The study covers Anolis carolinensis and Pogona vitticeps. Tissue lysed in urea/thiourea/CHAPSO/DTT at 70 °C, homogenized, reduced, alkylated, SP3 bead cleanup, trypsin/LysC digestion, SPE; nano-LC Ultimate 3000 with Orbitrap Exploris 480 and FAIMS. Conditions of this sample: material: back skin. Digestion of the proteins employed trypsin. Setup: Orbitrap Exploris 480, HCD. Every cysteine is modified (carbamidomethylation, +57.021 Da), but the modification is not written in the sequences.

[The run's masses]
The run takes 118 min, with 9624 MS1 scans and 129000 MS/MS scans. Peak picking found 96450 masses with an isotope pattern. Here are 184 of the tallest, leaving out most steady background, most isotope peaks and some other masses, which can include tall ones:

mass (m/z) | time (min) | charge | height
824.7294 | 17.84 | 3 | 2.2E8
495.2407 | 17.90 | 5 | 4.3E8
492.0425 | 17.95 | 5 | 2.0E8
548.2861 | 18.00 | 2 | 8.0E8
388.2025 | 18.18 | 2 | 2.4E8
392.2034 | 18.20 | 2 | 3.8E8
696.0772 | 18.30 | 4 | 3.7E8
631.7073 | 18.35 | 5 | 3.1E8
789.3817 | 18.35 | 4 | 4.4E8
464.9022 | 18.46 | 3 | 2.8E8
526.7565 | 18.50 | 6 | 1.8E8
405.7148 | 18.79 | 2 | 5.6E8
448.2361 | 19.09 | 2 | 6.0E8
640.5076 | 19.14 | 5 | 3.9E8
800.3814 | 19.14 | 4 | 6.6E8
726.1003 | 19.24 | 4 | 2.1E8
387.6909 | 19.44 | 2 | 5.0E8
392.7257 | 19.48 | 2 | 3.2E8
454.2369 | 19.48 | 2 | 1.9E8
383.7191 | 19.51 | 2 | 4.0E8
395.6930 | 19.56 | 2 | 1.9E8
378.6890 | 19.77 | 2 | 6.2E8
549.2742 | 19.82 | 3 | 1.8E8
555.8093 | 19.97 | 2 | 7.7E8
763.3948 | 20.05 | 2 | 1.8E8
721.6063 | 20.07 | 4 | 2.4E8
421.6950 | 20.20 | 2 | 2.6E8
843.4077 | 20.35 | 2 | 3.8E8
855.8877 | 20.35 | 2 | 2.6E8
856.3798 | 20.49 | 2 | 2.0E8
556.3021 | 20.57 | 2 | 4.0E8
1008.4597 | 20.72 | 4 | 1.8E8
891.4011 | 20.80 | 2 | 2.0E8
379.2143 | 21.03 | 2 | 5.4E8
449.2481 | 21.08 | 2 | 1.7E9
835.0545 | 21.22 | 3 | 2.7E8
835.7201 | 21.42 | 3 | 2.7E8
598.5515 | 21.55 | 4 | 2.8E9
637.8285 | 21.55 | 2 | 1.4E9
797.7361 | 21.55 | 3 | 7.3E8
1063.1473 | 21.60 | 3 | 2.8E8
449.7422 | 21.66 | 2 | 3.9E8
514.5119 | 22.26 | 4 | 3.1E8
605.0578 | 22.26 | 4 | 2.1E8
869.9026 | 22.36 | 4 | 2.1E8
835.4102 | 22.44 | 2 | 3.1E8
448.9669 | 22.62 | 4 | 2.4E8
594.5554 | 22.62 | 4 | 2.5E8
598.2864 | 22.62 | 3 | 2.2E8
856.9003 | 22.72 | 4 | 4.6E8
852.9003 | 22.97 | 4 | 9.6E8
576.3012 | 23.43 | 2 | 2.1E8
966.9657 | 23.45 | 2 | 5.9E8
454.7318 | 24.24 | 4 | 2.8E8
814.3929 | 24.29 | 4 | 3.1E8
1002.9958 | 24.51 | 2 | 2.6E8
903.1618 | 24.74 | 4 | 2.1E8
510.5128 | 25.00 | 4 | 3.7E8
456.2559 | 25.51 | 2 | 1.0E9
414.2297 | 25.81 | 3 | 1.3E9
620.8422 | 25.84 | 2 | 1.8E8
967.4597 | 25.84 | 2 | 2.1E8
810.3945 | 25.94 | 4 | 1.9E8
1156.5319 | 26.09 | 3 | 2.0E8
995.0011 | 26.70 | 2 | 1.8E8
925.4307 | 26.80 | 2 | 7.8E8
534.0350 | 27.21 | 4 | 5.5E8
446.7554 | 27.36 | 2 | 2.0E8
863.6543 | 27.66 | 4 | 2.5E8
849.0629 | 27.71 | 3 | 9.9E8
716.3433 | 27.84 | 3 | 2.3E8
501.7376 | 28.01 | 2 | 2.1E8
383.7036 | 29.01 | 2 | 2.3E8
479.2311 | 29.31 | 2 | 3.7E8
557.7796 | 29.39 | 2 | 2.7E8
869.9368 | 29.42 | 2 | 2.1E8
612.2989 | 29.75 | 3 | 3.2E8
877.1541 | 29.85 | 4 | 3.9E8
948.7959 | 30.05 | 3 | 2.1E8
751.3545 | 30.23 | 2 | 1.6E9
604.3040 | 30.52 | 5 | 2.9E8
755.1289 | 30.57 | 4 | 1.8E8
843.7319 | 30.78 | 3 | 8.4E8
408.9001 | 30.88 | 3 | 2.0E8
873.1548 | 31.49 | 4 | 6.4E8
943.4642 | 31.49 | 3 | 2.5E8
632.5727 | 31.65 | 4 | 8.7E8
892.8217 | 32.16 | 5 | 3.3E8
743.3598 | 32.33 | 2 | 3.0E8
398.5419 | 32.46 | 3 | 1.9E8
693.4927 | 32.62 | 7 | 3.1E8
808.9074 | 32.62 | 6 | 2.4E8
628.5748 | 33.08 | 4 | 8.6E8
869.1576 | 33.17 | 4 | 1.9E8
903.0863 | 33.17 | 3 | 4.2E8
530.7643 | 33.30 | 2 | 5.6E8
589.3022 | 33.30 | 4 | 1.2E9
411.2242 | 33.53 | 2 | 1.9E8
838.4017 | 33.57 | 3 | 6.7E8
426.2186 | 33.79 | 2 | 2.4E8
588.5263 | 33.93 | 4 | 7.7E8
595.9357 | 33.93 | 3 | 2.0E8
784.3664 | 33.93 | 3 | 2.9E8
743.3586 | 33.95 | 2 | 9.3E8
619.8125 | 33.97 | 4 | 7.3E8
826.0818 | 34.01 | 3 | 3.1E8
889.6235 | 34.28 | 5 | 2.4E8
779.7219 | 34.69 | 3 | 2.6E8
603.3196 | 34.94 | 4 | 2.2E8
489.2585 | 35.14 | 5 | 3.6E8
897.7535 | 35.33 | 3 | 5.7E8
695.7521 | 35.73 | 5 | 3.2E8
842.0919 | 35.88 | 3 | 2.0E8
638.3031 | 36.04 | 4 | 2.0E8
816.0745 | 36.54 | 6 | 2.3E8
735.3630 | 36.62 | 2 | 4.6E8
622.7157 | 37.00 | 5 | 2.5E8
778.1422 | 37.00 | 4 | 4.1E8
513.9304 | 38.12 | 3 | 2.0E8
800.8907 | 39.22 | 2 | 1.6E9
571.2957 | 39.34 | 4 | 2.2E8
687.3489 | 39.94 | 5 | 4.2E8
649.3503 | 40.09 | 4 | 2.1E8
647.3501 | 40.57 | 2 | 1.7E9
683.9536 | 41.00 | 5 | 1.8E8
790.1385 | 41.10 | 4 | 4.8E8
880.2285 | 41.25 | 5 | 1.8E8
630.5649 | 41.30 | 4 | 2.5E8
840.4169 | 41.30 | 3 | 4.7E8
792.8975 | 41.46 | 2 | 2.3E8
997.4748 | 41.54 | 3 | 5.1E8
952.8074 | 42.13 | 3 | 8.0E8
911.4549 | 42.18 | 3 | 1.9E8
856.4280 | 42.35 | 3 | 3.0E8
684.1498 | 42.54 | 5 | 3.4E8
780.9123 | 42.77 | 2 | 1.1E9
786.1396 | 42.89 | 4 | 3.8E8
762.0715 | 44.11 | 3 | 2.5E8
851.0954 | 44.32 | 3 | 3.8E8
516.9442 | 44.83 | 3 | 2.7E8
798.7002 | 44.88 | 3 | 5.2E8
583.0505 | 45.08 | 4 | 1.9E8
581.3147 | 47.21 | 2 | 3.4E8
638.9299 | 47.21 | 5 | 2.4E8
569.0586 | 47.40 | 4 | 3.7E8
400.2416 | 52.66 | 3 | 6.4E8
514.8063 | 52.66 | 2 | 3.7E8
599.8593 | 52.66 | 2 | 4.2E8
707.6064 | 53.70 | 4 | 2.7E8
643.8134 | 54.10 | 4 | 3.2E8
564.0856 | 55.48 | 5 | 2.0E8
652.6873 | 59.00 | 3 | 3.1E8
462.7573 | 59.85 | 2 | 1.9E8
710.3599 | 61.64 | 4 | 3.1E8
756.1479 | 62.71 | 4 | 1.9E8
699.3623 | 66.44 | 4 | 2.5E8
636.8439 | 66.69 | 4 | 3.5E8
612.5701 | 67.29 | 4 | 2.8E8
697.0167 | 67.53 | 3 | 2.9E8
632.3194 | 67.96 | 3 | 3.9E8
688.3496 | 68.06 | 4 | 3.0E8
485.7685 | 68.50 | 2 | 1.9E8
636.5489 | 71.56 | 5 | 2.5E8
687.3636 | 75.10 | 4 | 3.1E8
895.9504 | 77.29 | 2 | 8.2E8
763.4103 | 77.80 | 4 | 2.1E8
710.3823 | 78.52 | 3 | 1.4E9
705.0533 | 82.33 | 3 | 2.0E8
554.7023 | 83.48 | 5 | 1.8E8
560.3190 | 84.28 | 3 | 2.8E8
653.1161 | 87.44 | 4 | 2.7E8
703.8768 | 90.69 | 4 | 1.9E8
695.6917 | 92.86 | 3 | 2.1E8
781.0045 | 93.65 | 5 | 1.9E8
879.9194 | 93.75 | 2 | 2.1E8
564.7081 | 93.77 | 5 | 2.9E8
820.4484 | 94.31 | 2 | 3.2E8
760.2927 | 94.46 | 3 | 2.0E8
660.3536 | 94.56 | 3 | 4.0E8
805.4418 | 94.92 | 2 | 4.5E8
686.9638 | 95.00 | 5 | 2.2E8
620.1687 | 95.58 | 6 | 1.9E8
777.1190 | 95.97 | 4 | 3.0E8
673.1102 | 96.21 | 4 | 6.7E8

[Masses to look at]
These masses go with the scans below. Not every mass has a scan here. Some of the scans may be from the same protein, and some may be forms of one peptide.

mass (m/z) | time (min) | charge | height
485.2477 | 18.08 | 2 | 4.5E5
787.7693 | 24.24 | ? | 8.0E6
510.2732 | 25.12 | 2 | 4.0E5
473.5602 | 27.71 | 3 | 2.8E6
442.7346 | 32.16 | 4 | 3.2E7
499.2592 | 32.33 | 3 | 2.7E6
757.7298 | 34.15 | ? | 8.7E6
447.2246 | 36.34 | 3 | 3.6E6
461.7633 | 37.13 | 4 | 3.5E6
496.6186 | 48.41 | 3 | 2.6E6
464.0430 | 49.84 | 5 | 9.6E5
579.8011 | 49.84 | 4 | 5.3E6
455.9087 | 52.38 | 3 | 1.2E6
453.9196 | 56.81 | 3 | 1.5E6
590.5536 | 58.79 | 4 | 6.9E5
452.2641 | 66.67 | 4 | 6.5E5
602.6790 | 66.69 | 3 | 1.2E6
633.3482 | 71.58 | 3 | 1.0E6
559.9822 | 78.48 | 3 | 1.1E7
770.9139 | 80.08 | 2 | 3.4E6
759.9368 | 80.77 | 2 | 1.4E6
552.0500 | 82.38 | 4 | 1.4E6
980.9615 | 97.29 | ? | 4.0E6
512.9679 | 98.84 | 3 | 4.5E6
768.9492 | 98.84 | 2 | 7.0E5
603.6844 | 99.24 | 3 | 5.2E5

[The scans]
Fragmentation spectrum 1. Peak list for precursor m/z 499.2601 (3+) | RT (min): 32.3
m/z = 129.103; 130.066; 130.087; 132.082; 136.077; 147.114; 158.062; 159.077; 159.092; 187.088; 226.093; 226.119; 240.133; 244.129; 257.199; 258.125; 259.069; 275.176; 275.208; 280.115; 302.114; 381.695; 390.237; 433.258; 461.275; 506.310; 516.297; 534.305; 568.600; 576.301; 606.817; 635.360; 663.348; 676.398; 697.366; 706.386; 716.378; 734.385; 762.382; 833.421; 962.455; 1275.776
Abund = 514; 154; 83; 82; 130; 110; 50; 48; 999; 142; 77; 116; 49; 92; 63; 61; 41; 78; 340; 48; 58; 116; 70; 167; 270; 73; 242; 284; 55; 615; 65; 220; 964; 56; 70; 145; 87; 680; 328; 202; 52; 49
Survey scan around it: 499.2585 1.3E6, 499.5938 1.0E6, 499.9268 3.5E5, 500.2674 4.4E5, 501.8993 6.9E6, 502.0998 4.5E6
Identified fragments:
129.103 y1-H2O+
130.087 y1-NH3+
136.077 imm(Y)
147.114 y1+
159.092 imm(W)
244.129 internal DK
257.199 y2-H2O+
258.125 internal AW
275.208 y2+
302.114 internal WD
381.695 y6++
390.237 y3+
433.258 b3+
461.275 y4+
506.310 a4+
516.297 b4-H2O+
534.305 b4+
576.301 y5+
663.348 b5+
706.386 a6+
716.378 b6-H2O+
734.385 b6+
762.382 y6+
833.421 y7+
962.455 y8+
Possible sequences:
  RLYTEAWDADKK, 99%

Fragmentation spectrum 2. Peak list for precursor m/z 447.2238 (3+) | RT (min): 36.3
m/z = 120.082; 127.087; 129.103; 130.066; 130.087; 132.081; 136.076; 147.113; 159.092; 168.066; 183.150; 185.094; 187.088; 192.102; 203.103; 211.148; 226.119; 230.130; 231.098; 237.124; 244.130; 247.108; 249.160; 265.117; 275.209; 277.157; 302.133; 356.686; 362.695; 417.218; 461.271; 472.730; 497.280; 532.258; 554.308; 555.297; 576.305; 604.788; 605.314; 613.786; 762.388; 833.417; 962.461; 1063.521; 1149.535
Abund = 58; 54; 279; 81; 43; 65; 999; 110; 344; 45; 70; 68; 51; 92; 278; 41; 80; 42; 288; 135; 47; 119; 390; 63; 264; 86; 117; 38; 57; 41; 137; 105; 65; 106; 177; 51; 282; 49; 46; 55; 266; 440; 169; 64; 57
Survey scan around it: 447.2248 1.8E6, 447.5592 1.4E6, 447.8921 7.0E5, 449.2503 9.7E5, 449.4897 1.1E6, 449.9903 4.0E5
Compared with scan 1, the neutral mass is about 156.11 Da lighter. The peaks in common include that scan's y1+, y2+, y4+, y5+, y6+, y7+ and y8+.
Identified fragments:
129.103 y1-H2O+
130.087 y1-NH3+
136.076 imm(Y)
147.113 y1+
159.092 imm(W)
203.103 internal TE-CO
231.098 internal TE
237.124 internal YT-CO
244.130 internal DK
247.108 internal YT-H2O
249.160 a2+
265.117 internal YT
275.209 y2+
277.157 b2+
417.218 y7++
461.271 y4+
472.730 y8-H2O++
532.258 y9++
576.305 y5+
604.788 y10-H2O++
613.786 y10++
762.388 y6+
833.417 y7+
962.461 y8+
1063.521 y9+
Possible sequences:
  LYTEAWDADKK, 99%

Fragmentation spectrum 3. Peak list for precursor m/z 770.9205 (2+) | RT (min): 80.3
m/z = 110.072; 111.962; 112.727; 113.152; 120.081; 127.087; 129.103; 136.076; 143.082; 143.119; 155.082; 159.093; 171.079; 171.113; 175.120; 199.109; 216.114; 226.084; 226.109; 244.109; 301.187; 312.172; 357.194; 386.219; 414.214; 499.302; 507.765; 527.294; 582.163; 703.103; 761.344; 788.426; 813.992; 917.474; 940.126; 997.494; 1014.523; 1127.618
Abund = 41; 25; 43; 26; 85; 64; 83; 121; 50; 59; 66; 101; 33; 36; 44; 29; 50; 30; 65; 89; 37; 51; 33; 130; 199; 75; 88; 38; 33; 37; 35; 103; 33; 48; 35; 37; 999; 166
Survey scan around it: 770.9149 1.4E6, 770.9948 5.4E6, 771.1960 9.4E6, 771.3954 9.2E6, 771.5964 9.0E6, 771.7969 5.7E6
Identified fragments:
143.119 a2+
159.093 imm(W)
171.113 b2+
175.120 y1+
216.114 internal GW-CO
244.109 internal GW
357.194 internal IGW
386.219 a4+
414.214 b4+
499.302 a5+
507.765 y9++
527.294 b5+
788.426 y7+
917.474 y8+
997.494 y9-NH3+
1014.523 y9+
1127.618 y10+
Possible sequences:
  GIGWIPEGSLEVQR, 90%

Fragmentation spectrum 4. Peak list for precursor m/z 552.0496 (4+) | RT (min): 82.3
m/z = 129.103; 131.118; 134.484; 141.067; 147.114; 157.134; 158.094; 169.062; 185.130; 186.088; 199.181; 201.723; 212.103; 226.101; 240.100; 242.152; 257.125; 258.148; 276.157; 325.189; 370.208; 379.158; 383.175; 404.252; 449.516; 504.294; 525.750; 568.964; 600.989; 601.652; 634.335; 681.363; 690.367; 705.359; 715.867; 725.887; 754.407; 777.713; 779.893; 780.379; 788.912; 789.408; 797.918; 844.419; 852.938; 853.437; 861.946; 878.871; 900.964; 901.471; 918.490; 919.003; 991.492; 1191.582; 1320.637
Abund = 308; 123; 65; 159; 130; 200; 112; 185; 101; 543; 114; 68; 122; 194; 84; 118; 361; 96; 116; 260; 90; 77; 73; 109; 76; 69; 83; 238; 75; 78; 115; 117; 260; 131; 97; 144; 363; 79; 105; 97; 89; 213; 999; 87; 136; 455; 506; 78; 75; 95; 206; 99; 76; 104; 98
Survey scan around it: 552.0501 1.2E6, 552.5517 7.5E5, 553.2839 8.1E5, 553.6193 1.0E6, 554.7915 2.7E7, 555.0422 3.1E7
Identified fragments:
129.103 y1-H2O+
147.114 y1+
157.134 internal AL-CO
158.094 a2+
169.062 b2-NH3+
185.130 internal AL
186.088 b2+
240.100 b3-NH3+
242.152 internal LQ
257.125 b3+
258.148 y2-H2O+
276.157 y2+
370.208 b4+
404.252 y3+
504.294 internal ALYR
681.363 b7-NH3+
690.367 y10++
705.359 y5+
725.887 y11++
754.407 y12++
788.912 y13-H2O++
789.408 y13-NH3++
797.918 y13++
852.938 y14-H2O++
853.437 y14-NH3++
861.946 y14++
901.471 b16++
918.490 y15++
Possible sequences:
  ANALLQSGALYRELWDKEK, 99%

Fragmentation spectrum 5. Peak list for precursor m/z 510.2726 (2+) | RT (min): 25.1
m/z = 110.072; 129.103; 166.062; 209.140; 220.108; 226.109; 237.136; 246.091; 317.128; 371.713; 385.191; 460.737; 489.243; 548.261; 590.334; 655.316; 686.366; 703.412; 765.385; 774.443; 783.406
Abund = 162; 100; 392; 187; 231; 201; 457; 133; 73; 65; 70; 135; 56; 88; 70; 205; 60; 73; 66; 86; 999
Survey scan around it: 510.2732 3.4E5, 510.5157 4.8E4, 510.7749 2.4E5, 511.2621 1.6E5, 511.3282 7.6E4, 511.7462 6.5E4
Identified fragments:
129.103 y1-H2O+
246.091 b2+
317.128 b3+
590.334 y5+
703.412 y6+
774.443 y7+
Possible sequences:
  MNALNASK(+43.01)K, 40%

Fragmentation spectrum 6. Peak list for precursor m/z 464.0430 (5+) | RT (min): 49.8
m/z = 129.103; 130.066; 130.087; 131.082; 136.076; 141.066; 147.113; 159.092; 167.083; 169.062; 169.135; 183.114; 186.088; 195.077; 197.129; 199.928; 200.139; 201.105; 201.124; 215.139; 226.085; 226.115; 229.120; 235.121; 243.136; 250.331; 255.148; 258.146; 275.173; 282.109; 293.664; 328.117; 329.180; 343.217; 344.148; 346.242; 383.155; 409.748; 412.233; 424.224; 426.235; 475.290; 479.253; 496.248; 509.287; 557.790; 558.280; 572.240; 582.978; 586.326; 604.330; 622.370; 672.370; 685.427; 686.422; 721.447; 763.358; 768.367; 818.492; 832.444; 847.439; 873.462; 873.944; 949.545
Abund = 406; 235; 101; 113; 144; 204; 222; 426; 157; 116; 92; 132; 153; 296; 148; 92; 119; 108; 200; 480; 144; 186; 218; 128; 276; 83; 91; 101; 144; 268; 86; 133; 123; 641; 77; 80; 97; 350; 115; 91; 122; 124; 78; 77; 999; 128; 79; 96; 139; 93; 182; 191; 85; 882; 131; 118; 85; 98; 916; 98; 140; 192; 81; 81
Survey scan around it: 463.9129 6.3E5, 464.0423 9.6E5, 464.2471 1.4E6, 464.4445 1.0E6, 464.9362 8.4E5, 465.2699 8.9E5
Identified fragments:
129.103 y1-H2O+
130.087 y1-NH3+
136.076 imm(Y)
147.113 y1+
159.092 imm(W)
169.062 b2-NH3+
186.088 b2+
293.664 y5-H2O++
346.242 y3+
424.224 y7++
475.290 y4+
586.326 y5-H2O+
604.330 y5+
847.439 y7+
873.462 y14++
Possible sequences:
  ANSANISHRLYIEGWEEAKK, 90%

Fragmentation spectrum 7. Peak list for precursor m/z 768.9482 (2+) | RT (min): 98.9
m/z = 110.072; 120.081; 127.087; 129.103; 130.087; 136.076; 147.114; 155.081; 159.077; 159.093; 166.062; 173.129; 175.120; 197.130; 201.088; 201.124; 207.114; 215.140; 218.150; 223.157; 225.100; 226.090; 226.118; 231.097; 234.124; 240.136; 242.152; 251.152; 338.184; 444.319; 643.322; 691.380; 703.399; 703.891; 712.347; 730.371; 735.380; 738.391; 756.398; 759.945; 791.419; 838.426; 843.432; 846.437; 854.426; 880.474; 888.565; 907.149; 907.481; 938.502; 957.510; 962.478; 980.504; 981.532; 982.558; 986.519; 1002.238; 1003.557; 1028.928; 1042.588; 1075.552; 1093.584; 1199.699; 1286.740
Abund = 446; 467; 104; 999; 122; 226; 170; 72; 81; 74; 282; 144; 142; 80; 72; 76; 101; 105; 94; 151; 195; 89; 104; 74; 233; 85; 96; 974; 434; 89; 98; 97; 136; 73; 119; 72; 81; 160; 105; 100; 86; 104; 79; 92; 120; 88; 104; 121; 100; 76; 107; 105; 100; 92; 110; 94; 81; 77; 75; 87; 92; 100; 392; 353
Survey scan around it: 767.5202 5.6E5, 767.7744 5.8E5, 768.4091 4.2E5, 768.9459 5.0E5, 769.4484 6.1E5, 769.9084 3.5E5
Identified fragments:
110.072 imm(H)
129.103 y1-H2O+
130.087 y1-NH3+
147.114 y1+
197.130 internal PV
201.124 y2-NH3+
218.150 y2+
223.157 a2+
225.100 internal HS
251.152 b2+
338.184 b3+
444.319 y4+
703.399 y13-H2O++
703.891 y13-NH3++
759.945 precursor-H2O++
888.565 y8+
962.478 b9-H2O+
980.504 b9+
1075.552 b10-H2O+
1093.584 b10+
1199.699 y11+
1286.740 y12+
Possible sequences:
  IHSPVDMLSILLAK, 99%

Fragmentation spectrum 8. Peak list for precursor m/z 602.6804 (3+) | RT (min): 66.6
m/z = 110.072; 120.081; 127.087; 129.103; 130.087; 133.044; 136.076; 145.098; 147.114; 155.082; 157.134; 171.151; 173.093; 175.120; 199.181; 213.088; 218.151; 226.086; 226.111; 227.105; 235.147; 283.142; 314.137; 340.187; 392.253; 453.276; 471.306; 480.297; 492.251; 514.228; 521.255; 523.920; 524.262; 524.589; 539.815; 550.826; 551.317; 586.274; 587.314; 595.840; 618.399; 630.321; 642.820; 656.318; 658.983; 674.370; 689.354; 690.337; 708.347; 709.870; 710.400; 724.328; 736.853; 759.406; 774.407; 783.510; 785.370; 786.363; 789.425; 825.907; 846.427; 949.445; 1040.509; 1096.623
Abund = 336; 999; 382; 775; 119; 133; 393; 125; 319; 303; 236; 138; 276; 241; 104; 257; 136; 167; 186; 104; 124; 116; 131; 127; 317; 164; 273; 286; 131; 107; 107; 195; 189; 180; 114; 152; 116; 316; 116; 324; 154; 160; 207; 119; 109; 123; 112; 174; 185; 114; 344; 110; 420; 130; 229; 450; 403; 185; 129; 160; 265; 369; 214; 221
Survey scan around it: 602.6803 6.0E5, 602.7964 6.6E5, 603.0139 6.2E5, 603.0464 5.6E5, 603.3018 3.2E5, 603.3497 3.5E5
Identified fragments:
110.072 imm(H)
129.103 y1-H2O+
130.087 y1-NH3+
147.114 y1+
218.151 y2+
392.253 y7++
480.297 b4+
539.815 y10-H2O++
710.400 b6+
783.510 y7+
1096.623 y10+
Possible sequences:
  KTIHVMPDTPEILLAK, 90%

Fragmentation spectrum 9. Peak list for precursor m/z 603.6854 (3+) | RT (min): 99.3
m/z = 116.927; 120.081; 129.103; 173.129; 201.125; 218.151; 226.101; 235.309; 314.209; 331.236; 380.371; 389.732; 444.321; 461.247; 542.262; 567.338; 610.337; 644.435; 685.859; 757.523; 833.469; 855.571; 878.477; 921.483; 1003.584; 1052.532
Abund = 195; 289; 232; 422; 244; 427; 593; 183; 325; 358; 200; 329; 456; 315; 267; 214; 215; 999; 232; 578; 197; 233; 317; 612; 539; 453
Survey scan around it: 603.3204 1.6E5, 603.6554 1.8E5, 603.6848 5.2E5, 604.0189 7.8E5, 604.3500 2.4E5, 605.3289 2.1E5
Compared with scan 7, the neutral mass is about 272.15 Da heavier. The peaks in common include that scan's y2+ and y4+. Shifted by that mass: that scan's b3+ to 610.337 (b5+ here).
Identified fragments:
129.103 y1-H2O+
201.125 y2-NH3+
218.151 y2+
314.209 y3-NH3+
331.236 y3+
444.321 y4+
461.247 b8++
610.337 b5+
644.435 y6+
757.523 y7+
921.483 b8+
1003.584 y9+
1052.532 b9+
Possible sequences:
  TK(+43.01)IHSPVDMLSILLAK, 90%

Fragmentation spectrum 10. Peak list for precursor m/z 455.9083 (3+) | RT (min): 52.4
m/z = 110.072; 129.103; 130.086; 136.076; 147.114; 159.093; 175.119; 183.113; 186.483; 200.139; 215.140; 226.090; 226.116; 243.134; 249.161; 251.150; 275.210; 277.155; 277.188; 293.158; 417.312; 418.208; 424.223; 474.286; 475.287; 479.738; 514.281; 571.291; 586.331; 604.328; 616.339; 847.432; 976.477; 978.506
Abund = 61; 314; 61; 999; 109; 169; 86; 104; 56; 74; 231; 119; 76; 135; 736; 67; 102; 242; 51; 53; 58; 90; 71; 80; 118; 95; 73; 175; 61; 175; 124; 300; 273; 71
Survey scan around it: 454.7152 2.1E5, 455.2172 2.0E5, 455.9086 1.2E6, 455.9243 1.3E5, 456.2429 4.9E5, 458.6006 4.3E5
Against scan 6, the neutral mass is about 950.48 Da lighter. Shared peaks include that scan's y1+, y4+, y5+, y7+ and y7++.
Identified fragments:
129.103 y1-H2O+
130.086 y1-NH3+
136.076 imm(Y)
147.114 y1+
159.093 imm(W)
200.139 internal AK
215.140 internal IE-CO
243.134 internal IE
249.161 a2+
275.210 y2+
277.155 b2+
424.223 y7++
475.287 y4+
479.738 y8-H2O++
586.331 y5-H2O+
604.328 y5+
847.432 y7+
976.477 y8+
Possible sequences:
  LYIEGWEEAKK, 99%

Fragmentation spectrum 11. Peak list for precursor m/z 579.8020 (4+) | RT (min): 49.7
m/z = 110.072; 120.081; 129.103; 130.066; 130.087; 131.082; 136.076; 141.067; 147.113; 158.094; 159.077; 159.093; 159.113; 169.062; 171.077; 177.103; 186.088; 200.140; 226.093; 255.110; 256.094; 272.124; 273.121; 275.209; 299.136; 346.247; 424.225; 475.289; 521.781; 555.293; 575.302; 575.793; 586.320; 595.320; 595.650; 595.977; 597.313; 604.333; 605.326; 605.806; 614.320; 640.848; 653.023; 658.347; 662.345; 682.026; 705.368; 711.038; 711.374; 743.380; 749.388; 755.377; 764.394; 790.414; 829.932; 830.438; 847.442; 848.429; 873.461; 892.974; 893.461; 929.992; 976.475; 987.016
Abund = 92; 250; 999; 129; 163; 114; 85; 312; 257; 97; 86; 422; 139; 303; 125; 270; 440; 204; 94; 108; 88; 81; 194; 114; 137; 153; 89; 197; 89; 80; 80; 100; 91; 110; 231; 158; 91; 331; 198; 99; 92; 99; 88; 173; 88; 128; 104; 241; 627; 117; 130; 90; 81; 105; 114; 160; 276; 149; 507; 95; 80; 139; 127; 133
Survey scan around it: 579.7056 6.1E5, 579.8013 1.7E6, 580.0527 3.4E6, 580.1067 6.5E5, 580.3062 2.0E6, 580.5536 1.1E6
The same neutral mass as scan 6, in a different charge state and at about the same time. Recurring here: that scan's b2+, y1+, y3+, y4+, y5+, y7+, y7++ and y14++.
Identified fragments:
110.072 imm(H)
129.103 y1-H2O+
130.087 y1-NH3+
131.082 internal SA-CO
136.076 imm(Y)
141.067 internal SA-H2O
147.113 y1+
158.094 a2+
159.077 internal SA
159.093 imm(W)
169.062 b2-NH3+
186.088 b2+
200.140 internal AK
255.110 b3-H2O+
256.094 b3-NH3+
273.121 b3+
275.209 y2+
346.247 y3+
424.225 y7++
475.289 y4+
575.302 precursor-H2O++++
586.320 y5-H2O+
604.333 y5+
605.806 b11-NH3++
614.320 b11++
658.347 y16+++
662.345 b12-NH3++
682.026 y17+++
711.038 y18+++
755.377 b14-NH3++
790.414 y6+
829.932 y13++
830.438 y13++ iso1
847.442 y7+
848.429 b15-NH3++
873.461 y14++
929.992 y15++
976.475 y8+
987.016 y16++
Possible sequences:
  ANSANISHRLYIEGWEEAKK, 99%

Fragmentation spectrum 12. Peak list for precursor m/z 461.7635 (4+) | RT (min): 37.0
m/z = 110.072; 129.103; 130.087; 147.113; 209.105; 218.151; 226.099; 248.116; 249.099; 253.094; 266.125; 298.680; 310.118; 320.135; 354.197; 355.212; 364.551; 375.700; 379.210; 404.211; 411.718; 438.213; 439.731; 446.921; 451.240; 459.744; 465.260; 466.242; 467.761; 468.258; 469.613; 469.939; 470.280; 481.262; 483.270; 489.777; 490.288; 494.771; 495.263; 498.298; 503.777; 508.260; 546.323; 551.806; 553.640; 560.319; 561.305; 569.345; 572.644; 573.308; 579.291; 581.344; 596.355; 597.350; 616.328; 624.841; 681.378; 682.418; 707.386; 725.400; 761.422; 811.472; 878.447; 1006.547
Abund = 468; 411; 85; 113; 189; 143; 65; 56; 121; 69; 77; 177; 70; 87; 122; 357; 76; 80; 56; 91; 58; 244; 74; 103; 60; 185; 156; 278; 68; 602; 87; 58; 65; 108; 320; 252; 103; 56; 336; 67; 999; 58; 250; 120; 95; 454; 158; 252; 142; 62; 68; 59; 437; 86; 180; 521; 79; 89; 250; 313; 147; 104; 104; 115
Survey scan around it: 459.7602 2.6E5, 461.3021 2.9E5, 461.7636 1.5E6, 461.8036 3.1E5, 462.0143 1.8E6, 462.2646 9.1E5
Identified fragments:
110.072 imm(H)
129.103 y1-H2O+
130.087 y1-NH3+
147.113 y1+
209.105 internal HA
218.151 y2+
253.094 internal HD
266.125 internal QH
298.680 y5++
310.118 internal GHD
354.197 b6++
355.212 y3+
379.210 internal IQH
438.213 b4+
459.744 b8-NH3++
465.260 y4-H2O+
466.242 y4-NH3+
468.258 b8++
469.613 y12+++
483.270 y4+
494.771 b9-H2O++
495.263 b9-NH3++
503.777 b9++
551.806 b10-NH3++
553.640 y14+++
560.319 b10++
572.644 y15+++
596.355 y5+
616.328 b11-NH3++
624.841 b11++
681.378 b12++
725.400 y6+
761.422 y13++
1006.547 b9+
Possible sequences:
  KGHDLRLDAIEIQHAK, 99%

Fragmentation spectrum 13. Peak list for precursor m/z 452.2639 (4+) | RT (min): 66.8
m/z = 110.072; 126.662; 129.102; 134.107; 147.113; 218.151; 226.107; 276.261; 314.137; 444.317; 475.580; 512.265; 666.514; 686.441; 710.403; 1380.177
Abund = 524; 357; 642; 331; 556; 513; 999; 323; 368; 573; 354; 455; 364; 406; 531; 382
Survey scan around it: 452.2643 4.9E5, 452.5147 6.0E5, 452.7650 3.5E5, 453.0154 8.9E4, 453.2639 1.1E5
The same neutral mass as scan 8, in a different charge state and at about the same time. Shared peaks include that scan's b6+, y1+ and y2+.
Identified fragments:
110.072 imm(H)
129.102 y1-H2O+
147.113 y1+
218.151 y2+
314.137 internal PDT
444.317 y4+
512.265 b9++
686.441 y6+
710.403 b6+
Possible sequences:
  KTIHVMPDTPEILLAK, 90%

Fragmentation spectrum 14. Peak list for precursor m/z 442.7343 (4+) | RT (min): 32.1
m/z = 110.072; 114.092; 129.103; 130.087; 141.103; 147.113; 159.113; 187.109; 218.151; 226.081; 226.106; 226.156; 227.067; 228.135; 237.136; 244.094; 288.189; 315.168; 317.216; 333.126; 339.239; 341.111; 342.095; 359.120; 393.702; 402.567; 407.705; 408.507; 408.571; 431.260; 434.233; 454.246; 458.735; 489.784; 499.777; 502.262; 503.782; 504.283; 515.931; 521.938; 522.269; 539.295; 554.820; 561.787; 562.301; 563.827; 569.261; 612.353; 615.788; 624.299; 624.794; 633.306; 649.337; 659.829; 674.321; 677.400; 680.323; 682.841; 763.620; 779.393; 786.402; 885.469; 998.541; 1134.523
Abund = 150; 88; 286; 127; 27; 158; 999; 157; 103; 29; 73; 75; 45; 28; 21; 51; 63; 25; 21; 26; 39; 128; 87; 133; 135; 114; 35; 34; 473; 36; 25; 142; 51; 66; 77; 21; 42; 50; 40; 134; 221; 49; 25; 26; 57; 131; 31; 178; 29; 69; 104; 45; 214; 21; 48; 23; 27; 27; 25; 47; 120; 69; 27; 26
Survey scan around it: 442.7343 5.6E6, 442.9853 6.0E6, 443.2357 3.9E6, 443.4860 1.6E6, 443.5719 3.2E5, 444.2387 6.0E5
Identified fragments:
110.072 imm(H)
129.103 y1-H2O+
130.087 y1-NH3+
147.113 y1+
159.113 y3++
187.109 b2+
218.151 y2+
226.156 internal PK
228.135 internal VQ
237.136 internal VH
244.094 internal QD
315.168 b3+
317.216 y3+
333.126 internal SMN
339.239 internal PKI
359.120 internal QDD
393.702 y7++
408.571 y11+++
431.260 y4+
434.233 y8-H2O++
499.777 y9++
554.820 y10-H2O++
562.301 y5+
563.827 y10++
612.353 y11++
649.337 y6+
786.402 y7+
885.469 y8+
998.541 y9+
Possible sequences:
  SVQDDPKIVHSMNVAK, 99%

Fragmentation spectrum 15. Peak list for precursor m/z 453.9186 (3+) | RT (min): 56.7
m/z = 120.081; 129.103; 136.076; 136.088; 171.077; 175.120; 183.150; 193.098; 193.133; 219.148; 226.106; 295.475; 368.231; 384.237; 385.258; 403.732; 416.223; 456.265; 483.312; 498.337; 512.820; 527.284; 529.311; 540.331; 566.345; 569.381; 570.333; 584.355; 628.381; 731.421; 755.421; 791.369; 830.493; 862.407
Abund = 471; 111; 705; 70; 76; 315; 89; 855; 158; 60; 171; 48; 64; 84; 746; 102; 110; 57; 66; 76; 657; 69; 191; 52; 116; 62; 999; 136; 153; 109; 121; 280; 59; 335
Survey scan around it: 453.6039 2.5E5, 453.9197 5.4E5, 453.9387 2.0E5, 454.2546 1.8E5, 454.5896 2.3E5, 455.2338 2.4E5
Identified fragments:
136.076 imm(Y)
175.120 y1+
193.098 a2+
193.133 y3++
368.231 y3-NH3+
385.258 y3+
498.337 y4+
512.820 y9++
569.381 y5+
570.333 y10++
791.369 b7+
862.407 b8+
Possible sequences:
  GYDLRADAIPIR, 99%

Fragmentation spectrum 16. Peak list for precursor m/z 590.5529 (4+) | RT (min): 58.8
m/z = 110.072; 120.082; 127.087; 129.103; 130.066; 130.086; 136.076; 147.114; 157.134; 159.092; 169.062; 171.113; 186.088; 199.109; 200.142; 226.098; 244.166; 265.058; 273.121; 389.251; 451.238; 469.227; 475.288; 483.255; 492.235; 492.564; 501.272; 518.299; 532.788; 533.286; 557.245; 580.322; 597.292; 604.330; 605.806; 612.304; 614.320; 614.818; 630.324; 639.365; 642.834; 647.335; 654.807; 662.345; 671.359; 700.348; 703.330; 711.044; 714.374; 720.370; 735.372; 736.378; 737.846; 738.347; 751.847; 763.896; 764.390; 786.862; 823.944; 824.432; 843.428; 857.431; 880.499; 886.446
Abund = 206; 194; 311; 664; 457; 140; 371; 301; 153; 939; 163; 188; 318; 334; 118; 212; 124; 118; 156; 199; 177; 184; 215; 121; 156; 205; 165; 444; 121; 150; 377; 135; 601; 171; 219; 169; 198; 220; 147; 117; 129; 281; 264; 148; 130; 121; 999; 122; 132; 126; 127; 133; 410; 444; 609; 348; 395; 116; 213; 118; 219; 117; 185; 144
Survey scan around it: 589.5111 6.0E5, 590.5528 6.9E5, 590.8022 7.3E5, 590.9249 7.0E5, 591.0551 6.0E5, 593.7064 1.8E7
Compared with scan 11, this peptide measures about 43.00 Da heavier. The peaks in common include scan 11's b2+, b3+, b11++ and y1+. Shifted by that mass: scan 11's y3+ to 389.251, y4+ to 518.299, y5+ to 647.335.
Identified fragments:
110.072 imm(H)
129.103 y1-H2O+
130.086 y1-NH3+
136.076 imm(Y)
147.114 y1+
159.092 imm(W)
169.062 b2-NH3+
186.088 b2+
273.121 b3+
389.251 y3+
501.272 y4-NH3+
518.299 y4+
532.788 b10++
533.286 b10++ iso1
605.806 b11-NH3++
614.320 b11++
614.818 b11++ iso1
630.324 y5-NH3+
647.335 y5+
662.345 b12-NH3++
735.372 b13++
763.896 b14++
886.446 y14-NH3++
Possible sequences:
  ANSANISHRLYIEGWEEAK(+43.01)K, 90%

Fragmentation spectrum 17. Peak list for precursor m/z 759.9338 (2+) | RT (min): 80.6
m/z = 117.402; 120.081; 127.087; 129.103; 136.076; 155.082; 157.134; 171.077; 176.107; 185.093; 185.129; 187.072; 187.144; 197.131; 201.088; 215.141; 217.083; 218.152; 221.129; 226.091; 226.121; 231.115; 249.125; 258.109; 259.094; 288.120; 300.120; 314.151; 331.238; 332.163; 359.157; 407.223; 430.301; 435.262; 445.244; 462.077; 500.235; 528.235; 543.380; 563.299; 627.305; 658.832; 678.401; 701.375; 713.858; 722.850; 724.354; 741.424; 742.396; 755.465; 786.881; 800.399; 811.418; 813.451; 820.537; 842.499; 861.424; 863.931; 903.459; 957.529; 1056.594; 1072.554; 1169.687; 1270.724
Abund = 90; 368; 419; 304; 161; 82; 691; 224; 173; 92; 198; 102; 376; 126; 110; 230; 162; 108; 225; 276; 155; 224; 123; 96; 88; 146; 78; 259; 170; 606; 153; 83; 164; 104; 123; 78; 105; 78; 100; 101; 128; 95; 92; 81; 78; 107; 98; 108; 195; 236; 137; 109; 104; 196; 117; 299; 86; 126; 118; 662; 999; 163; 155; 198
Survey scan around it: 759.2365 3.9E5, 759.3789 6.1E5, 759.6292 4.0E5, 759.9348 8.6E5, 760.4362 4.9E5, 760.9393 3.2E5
Identified fragments:
120.081 imm(F)
129.103 y1-H2O+
218.152 y2+
221.129 a2+
231.115 b2-H2O+
249.125 b2+
300.120 internal DSP
331.238 y3+
332.163 b3-H2O+
430.301 y4+
445.244 b4-H2O+
543.380 y5+
755.465 y7+
842.499 y8+
861.424 b8+
957.529 y9+
1056.594 y10+
1169.687 y11+
1270.724 y12+
Possible sequences:
  FTTIVDSPDIVLAK, 90%

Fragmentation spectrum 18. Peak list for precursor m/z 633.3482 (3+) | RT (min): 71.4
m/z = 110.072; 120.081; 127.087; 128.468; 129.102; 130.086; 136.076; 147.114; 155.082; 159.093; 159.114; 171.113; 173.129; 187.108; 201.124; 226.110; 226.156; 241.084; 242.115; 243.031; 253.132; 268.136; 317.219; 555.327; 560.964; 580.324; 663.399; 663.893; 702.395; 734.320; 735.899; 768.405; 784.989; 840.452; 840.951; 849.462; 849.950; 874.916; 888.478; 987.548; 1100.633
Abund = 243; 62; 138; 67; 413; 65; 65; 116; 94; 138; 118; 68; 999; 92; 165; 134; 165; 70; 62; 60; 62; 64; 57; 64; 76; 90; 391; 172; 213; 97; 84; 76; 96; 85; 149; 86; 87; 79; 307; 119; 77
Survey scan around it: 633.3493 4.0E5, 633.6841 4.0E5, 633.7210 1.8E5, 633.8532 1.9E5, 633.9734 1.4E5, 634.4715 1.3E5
Identified fragments:
110.072 imm(H)
120.081 imm(F)
129.102 y1-H2O+
130.086 y1-NH3+
147.114 y1+
159.093 imm(W)
159.114 y3++
171.113 internal VA
173.129 a2+
201.124 b2+
226.156 internal PK
317.219 y3+
555.327 y5+
663.399 y11++
702.395 y6+
840.452 y14-H2O++
840.951 b14++
849.462 y14++
888.478 y7+
987.548 y8+
1100.633 y9+
Possible sequences:
  SLQEDPKLVWFTHVAK, 99%

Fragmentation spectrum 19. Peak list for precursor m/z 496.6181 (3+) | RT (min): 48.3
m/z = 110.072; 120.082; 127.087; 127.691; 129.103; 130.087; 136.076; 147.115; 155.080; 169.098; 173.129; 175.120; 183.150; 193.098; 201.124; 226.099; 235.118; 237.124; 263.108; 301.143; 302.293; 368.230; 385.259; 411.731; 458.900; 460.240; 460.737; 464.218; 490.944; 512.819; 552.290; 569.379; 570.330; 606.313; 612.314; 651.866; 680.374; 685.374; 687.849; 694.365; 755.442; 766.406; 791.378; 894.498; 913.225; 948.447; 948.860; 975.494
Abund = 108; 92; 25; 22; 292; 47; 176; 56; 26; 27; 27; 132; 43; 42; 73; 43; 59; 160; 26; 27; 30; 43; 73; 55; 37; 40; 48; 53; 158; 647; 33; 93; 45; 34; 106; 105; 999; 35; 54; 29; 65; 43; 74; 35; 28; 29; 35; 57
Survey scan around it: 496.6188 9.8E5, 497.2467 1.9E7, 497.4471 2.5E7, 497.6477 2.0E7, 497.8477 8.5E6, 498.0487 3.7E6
Compared with scan 15, the neutral mass is about 128.10 Da heavier. Recurring here: that scan's y1+, y3+, y5+, y9++ and y10++.
Identified fragments:
136.076 imm(Y)
169.098 b2-NH3+
175.120 y1+
368.230 y3-NH3+
385.259 y3+
460.240 b8++
464.218 b4+
490.944 precursor-NH3+++
512.819 y9++
552.290 b10++
569.379 y5+
570.330 y10++
651.866 y11++
680.374 y12++
755.442 y7+
Possible sequences:
  KGYDLRADAIPIR, 99%

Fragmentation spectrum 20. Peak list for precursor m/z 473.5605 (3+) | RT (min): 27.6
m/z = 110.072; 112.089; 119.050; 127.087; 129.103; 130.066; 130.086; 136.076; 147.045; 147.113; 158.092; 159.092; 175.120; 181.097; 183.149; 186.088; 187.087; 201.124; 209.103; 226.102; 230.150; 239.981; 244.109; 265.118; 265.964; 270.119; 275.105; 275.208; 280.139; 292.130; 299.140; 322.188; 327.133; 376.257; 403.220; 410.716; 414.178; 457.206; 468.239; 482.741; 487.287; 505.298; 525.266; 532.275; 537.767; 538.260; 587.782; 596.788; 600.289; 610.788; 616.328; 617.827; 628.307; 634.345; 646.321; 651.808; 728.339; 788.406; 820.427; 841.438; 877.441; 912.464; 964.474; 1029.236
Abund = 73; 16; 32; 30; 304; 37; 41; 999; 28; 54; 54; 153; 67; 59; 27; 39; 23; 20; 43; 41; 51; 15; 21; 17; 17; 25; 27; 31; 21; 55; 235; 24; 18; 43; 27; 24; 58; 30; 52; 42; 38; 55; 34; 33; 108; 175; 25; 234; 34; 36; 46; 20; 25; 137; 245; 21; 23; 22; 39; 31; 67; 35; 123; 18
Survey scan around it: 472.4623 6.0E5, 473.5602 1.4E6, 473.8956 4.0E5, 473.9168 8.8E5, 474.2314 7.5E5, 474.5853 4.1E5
Identified fragments:
129.103 y1-H2O+
130.086 y1-NH3+
136.076 imm(Y)
147.113 y1+
159.092 imm(W)
230.150 internal TK
244.109 internal GW
275.208 y2+
292.130 internal YQ
299.140 a2+
327.133 b2+
376.257 y3+
410.716 y6++
482.741 y8++
487.287 y4-H2O+
505.298 y4+
537.767 y9-H2O++
538.260 y9-NH3++
616.328 y5-H2O+
628.307 y10++
634.345 y5+
820.427 y6+
877.441 y7+
964.474 y8+
Possible sequences:
  YYQSGWEETKK, 99%

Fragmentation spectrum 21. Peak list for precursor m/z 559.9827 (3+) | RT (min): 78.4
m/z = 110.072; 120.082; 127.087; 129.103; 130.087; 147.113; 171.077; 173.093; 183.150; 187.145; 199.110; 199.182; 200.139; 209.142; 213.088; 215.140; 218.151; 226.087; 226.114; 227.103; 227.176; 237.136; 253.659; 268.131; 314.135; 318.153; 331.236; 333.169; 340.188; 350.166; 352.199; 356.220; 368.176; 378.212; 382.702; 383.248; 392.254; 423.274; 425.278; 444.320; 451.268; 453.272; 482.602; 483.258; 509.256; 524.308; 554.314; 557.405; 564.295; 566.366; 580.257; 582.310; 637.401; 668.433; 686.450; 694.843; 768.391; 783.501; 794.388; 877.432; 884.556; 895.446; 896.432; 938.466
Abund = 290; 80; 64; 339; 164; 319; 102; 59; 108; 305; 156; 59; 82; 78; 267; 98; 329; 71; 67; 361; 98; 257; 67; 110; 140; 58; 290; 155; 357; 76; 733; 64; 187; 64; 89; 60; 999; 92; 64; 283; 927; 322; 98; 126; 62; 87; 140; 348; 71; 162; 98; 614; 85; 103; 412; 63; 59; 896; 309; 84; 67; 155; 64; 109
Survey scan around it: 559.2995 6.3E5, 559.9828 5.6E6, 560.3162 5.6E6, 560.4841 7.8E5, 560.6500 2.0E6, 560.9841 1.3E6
Compared with scan 8, the neutral mass is about 128.09 Da lighter. Shared peaks include scan 8's y1+, y2+, y7+ and y7++. Shifted by that mass: scan 8's b4+ to 352.199 (b3+ here), b6+ to 582.310 (b5+ here).
Identified fragments:
110.072 imm(H)
129.103 y1-H2O+
130.087 y1-NH3+
147.113 y1+
187.145 a2+
199.110 internal TP
199.182 internal IL-CO
200.139 y2-H2O+
209.142 internal HV-CO
213.088 internal PD
215.140 b2+
218.151 y2+
227.103 internal PE
227.176 internal IL
237.136 internal HV
314.135 internal PDT
331.236 y3+
340.188 b6++
352.199 b3+
356.220 internal EIL
368.176 internal HVM
383.248 y7-H2O++
392.254 y7++
423.274 a4+
444.320 y4+
451.268 b4+
453.272 internal PEIL
554.314 a5+
557.405 y5+
564.295 b5-H2O+
582.310 b5+
668.433 y6-H2O+
686.450 y6+
783.501 y7+
794.388 b7+
877.432 b8-H2O+
884.556 y8+
895.446 b8+
Possible sequences:
  TIHVMPDTPEILLAK, 99%

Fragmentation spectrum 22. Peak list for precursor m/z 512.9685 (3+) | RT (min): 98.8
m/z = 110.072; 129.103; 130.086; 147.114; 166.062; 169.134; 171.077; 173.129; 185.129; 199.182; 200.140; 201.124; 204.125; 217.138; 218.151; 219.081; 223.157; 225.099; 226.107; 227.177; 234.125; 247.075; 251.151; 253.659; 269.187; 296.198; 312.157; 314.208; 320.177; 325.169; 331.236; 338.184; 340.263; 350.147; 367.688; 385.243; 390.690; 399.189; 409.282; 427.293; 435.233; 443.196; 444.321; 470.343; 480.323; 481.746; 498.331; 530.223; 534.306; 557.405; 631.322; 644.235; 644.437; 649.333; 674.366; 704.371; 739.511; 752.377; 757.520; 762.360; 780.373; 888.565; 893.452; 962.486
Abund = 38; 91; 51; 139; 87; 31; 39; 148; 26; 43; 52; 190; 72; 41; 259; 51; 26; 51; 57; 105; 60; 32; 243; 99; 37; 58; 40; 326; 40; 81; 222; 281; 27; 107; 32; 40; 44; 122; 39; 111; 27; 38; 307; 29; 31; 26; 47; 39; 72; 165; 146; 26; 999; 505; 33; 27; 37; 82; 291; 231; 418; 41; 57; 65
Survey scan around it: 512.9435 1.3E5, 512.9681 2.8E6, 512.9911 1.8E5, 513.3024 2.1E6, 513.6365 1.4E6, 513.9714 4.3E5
The same neutral mass as scan 7, in a different charge state and at about the same time. Recurring here: scan 7's b2+, b3+, y1+, y2+, y4+ and y8+.
Identified fragments:
110.072 imm(H)
129.103 y1-H2O+
130.086 y1-NH3+
147.114 y1+
185.129 internal LA
199.182 internal IL-CO
200.140 y2-H2O+
201.124 y2-NH3+
218.151 y2+
219.081 internal DM-CO
223.157 a2+
225.099 internal HS
227.177 internal IL
247.075 internal DM
251.151 b2+
312.157 internal PVD
314.208 y3-NH3+
320.177 b3-H2O+
325.169 b6++
331.236 y3+
338.184 b3+
340.263 internal ILL
390.690 b7++
399.189 internal SPVD
427.293 y4-NH3+
435.233 b4+
443.196 internal PVDM
444.321 y4+
481.746 b9-H2O++
534.306 b5+
557.405 y5+
631.322 b6-H2O+
644.437 y6+
649.333 b6+
739.511 y7-H2O+
752.377 a7+
757.520 y7+
762.360 b7-H2O+
780.373 b7+
888.565 y8+
893.452 b8+
962.486 b9-H2O+
Possible sequences:
  IHSPVDMLSILLAK, 99%

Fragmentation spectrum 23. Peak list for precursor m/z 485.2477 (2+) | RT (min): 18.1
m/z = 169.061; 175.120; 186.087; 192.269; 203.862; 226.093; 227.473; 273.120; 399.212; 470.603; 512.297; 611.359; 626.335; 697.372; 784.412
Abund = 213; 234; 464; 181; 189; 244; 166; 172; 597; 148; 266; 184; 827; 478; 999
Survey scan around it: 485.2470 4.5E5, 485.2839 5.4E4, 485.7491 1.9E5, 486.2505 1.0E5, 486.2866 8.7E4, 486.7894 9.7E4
Identified fragments:
169.061 b2-NH3+
175.120 y1+
186.087 b2+
273.120 b3+
399.212 y3+
512.297 y4+
626.335 y5+
697.372 y6+
784.412 y7+
Possible sequences:
  ANSANISHR, 99%

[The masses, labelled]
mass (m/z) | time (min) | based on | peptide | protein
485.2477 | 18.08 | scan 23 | ANSANISHR | NEB
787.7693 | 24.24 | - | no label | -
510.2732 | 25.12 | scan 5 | MNALNASK(+43.01)K (only a guess) | NEB, if the peptide is right
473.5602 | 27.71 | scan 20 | YYQSGWEETKK | NEB
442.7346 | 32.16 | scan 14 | SVQDDPKIVHSMNVAK | NEB
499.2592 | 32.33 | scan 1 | RLYTEAWDADKK | NEB
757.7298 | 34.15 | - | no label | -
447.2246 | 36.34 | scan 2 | LYTEAWDADKK | NEB
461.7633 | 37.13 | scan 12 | KGHDLRLDAIEIQHAK | NEB
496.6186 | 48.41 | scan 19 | KGYDLRADAIPIR | NEB
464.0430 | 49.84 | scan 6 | ANSANISHRLYIEGWEEAKK | NEB
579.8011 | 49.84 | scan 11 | ANSANISHRLYIEGWEEAKK | NEB
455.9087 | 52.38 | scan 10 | LYIEGWEEAKK | NEB
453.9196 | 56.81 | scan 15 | GYDLRADAIPIR | NEB
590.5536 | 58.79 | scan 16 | ANSANISHRLYIEGWEEAK(+43.01)K | NEB
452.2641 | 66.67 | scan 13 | KTIHVMPDTPEILLAK | NEB
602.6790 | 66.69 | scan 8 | KTIHVMPDTPEILLAK | NEB
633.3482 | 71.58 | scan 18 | SLQEDPKLVWFTHVAK | NEB
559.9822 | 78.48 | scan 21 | TIHVMPDTPEILLAK | NEB
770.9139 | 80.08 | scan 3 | GIGWIPEGSLEVQR | NEB
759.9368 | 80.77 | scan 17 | FTTIVDSPDIVLAK | NEB
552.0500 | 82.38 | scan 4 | ANALLQSGALYRELWDKEK | NEB
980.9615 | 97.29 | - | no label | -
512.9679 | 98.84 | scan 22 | IHSPVDMLSILLAK | NEB
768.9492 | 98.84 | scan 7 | IHSPVDMLSILLAK | NEB
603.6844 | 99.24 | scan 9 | TK(+43.01)IHSPVDMLSILLAK | NEB

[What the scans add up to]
- Scans 1, 2, 3, 4, 6, 7, 8, 9, 10, 11, 12, 13, 14, 15, 16, 17, 18, 19, 20, 21, 22 and 23: 18 peptides of Nebulin isoform X1 (NEB, A0ABM5F1Q5). These scans cover residues 3292-3307, 3689-3748, 3778-3793, 3809-3824, 3875-3888, 3910-3942 and 3968-3994 of its 7282 residues. Scan 5 may belong here too.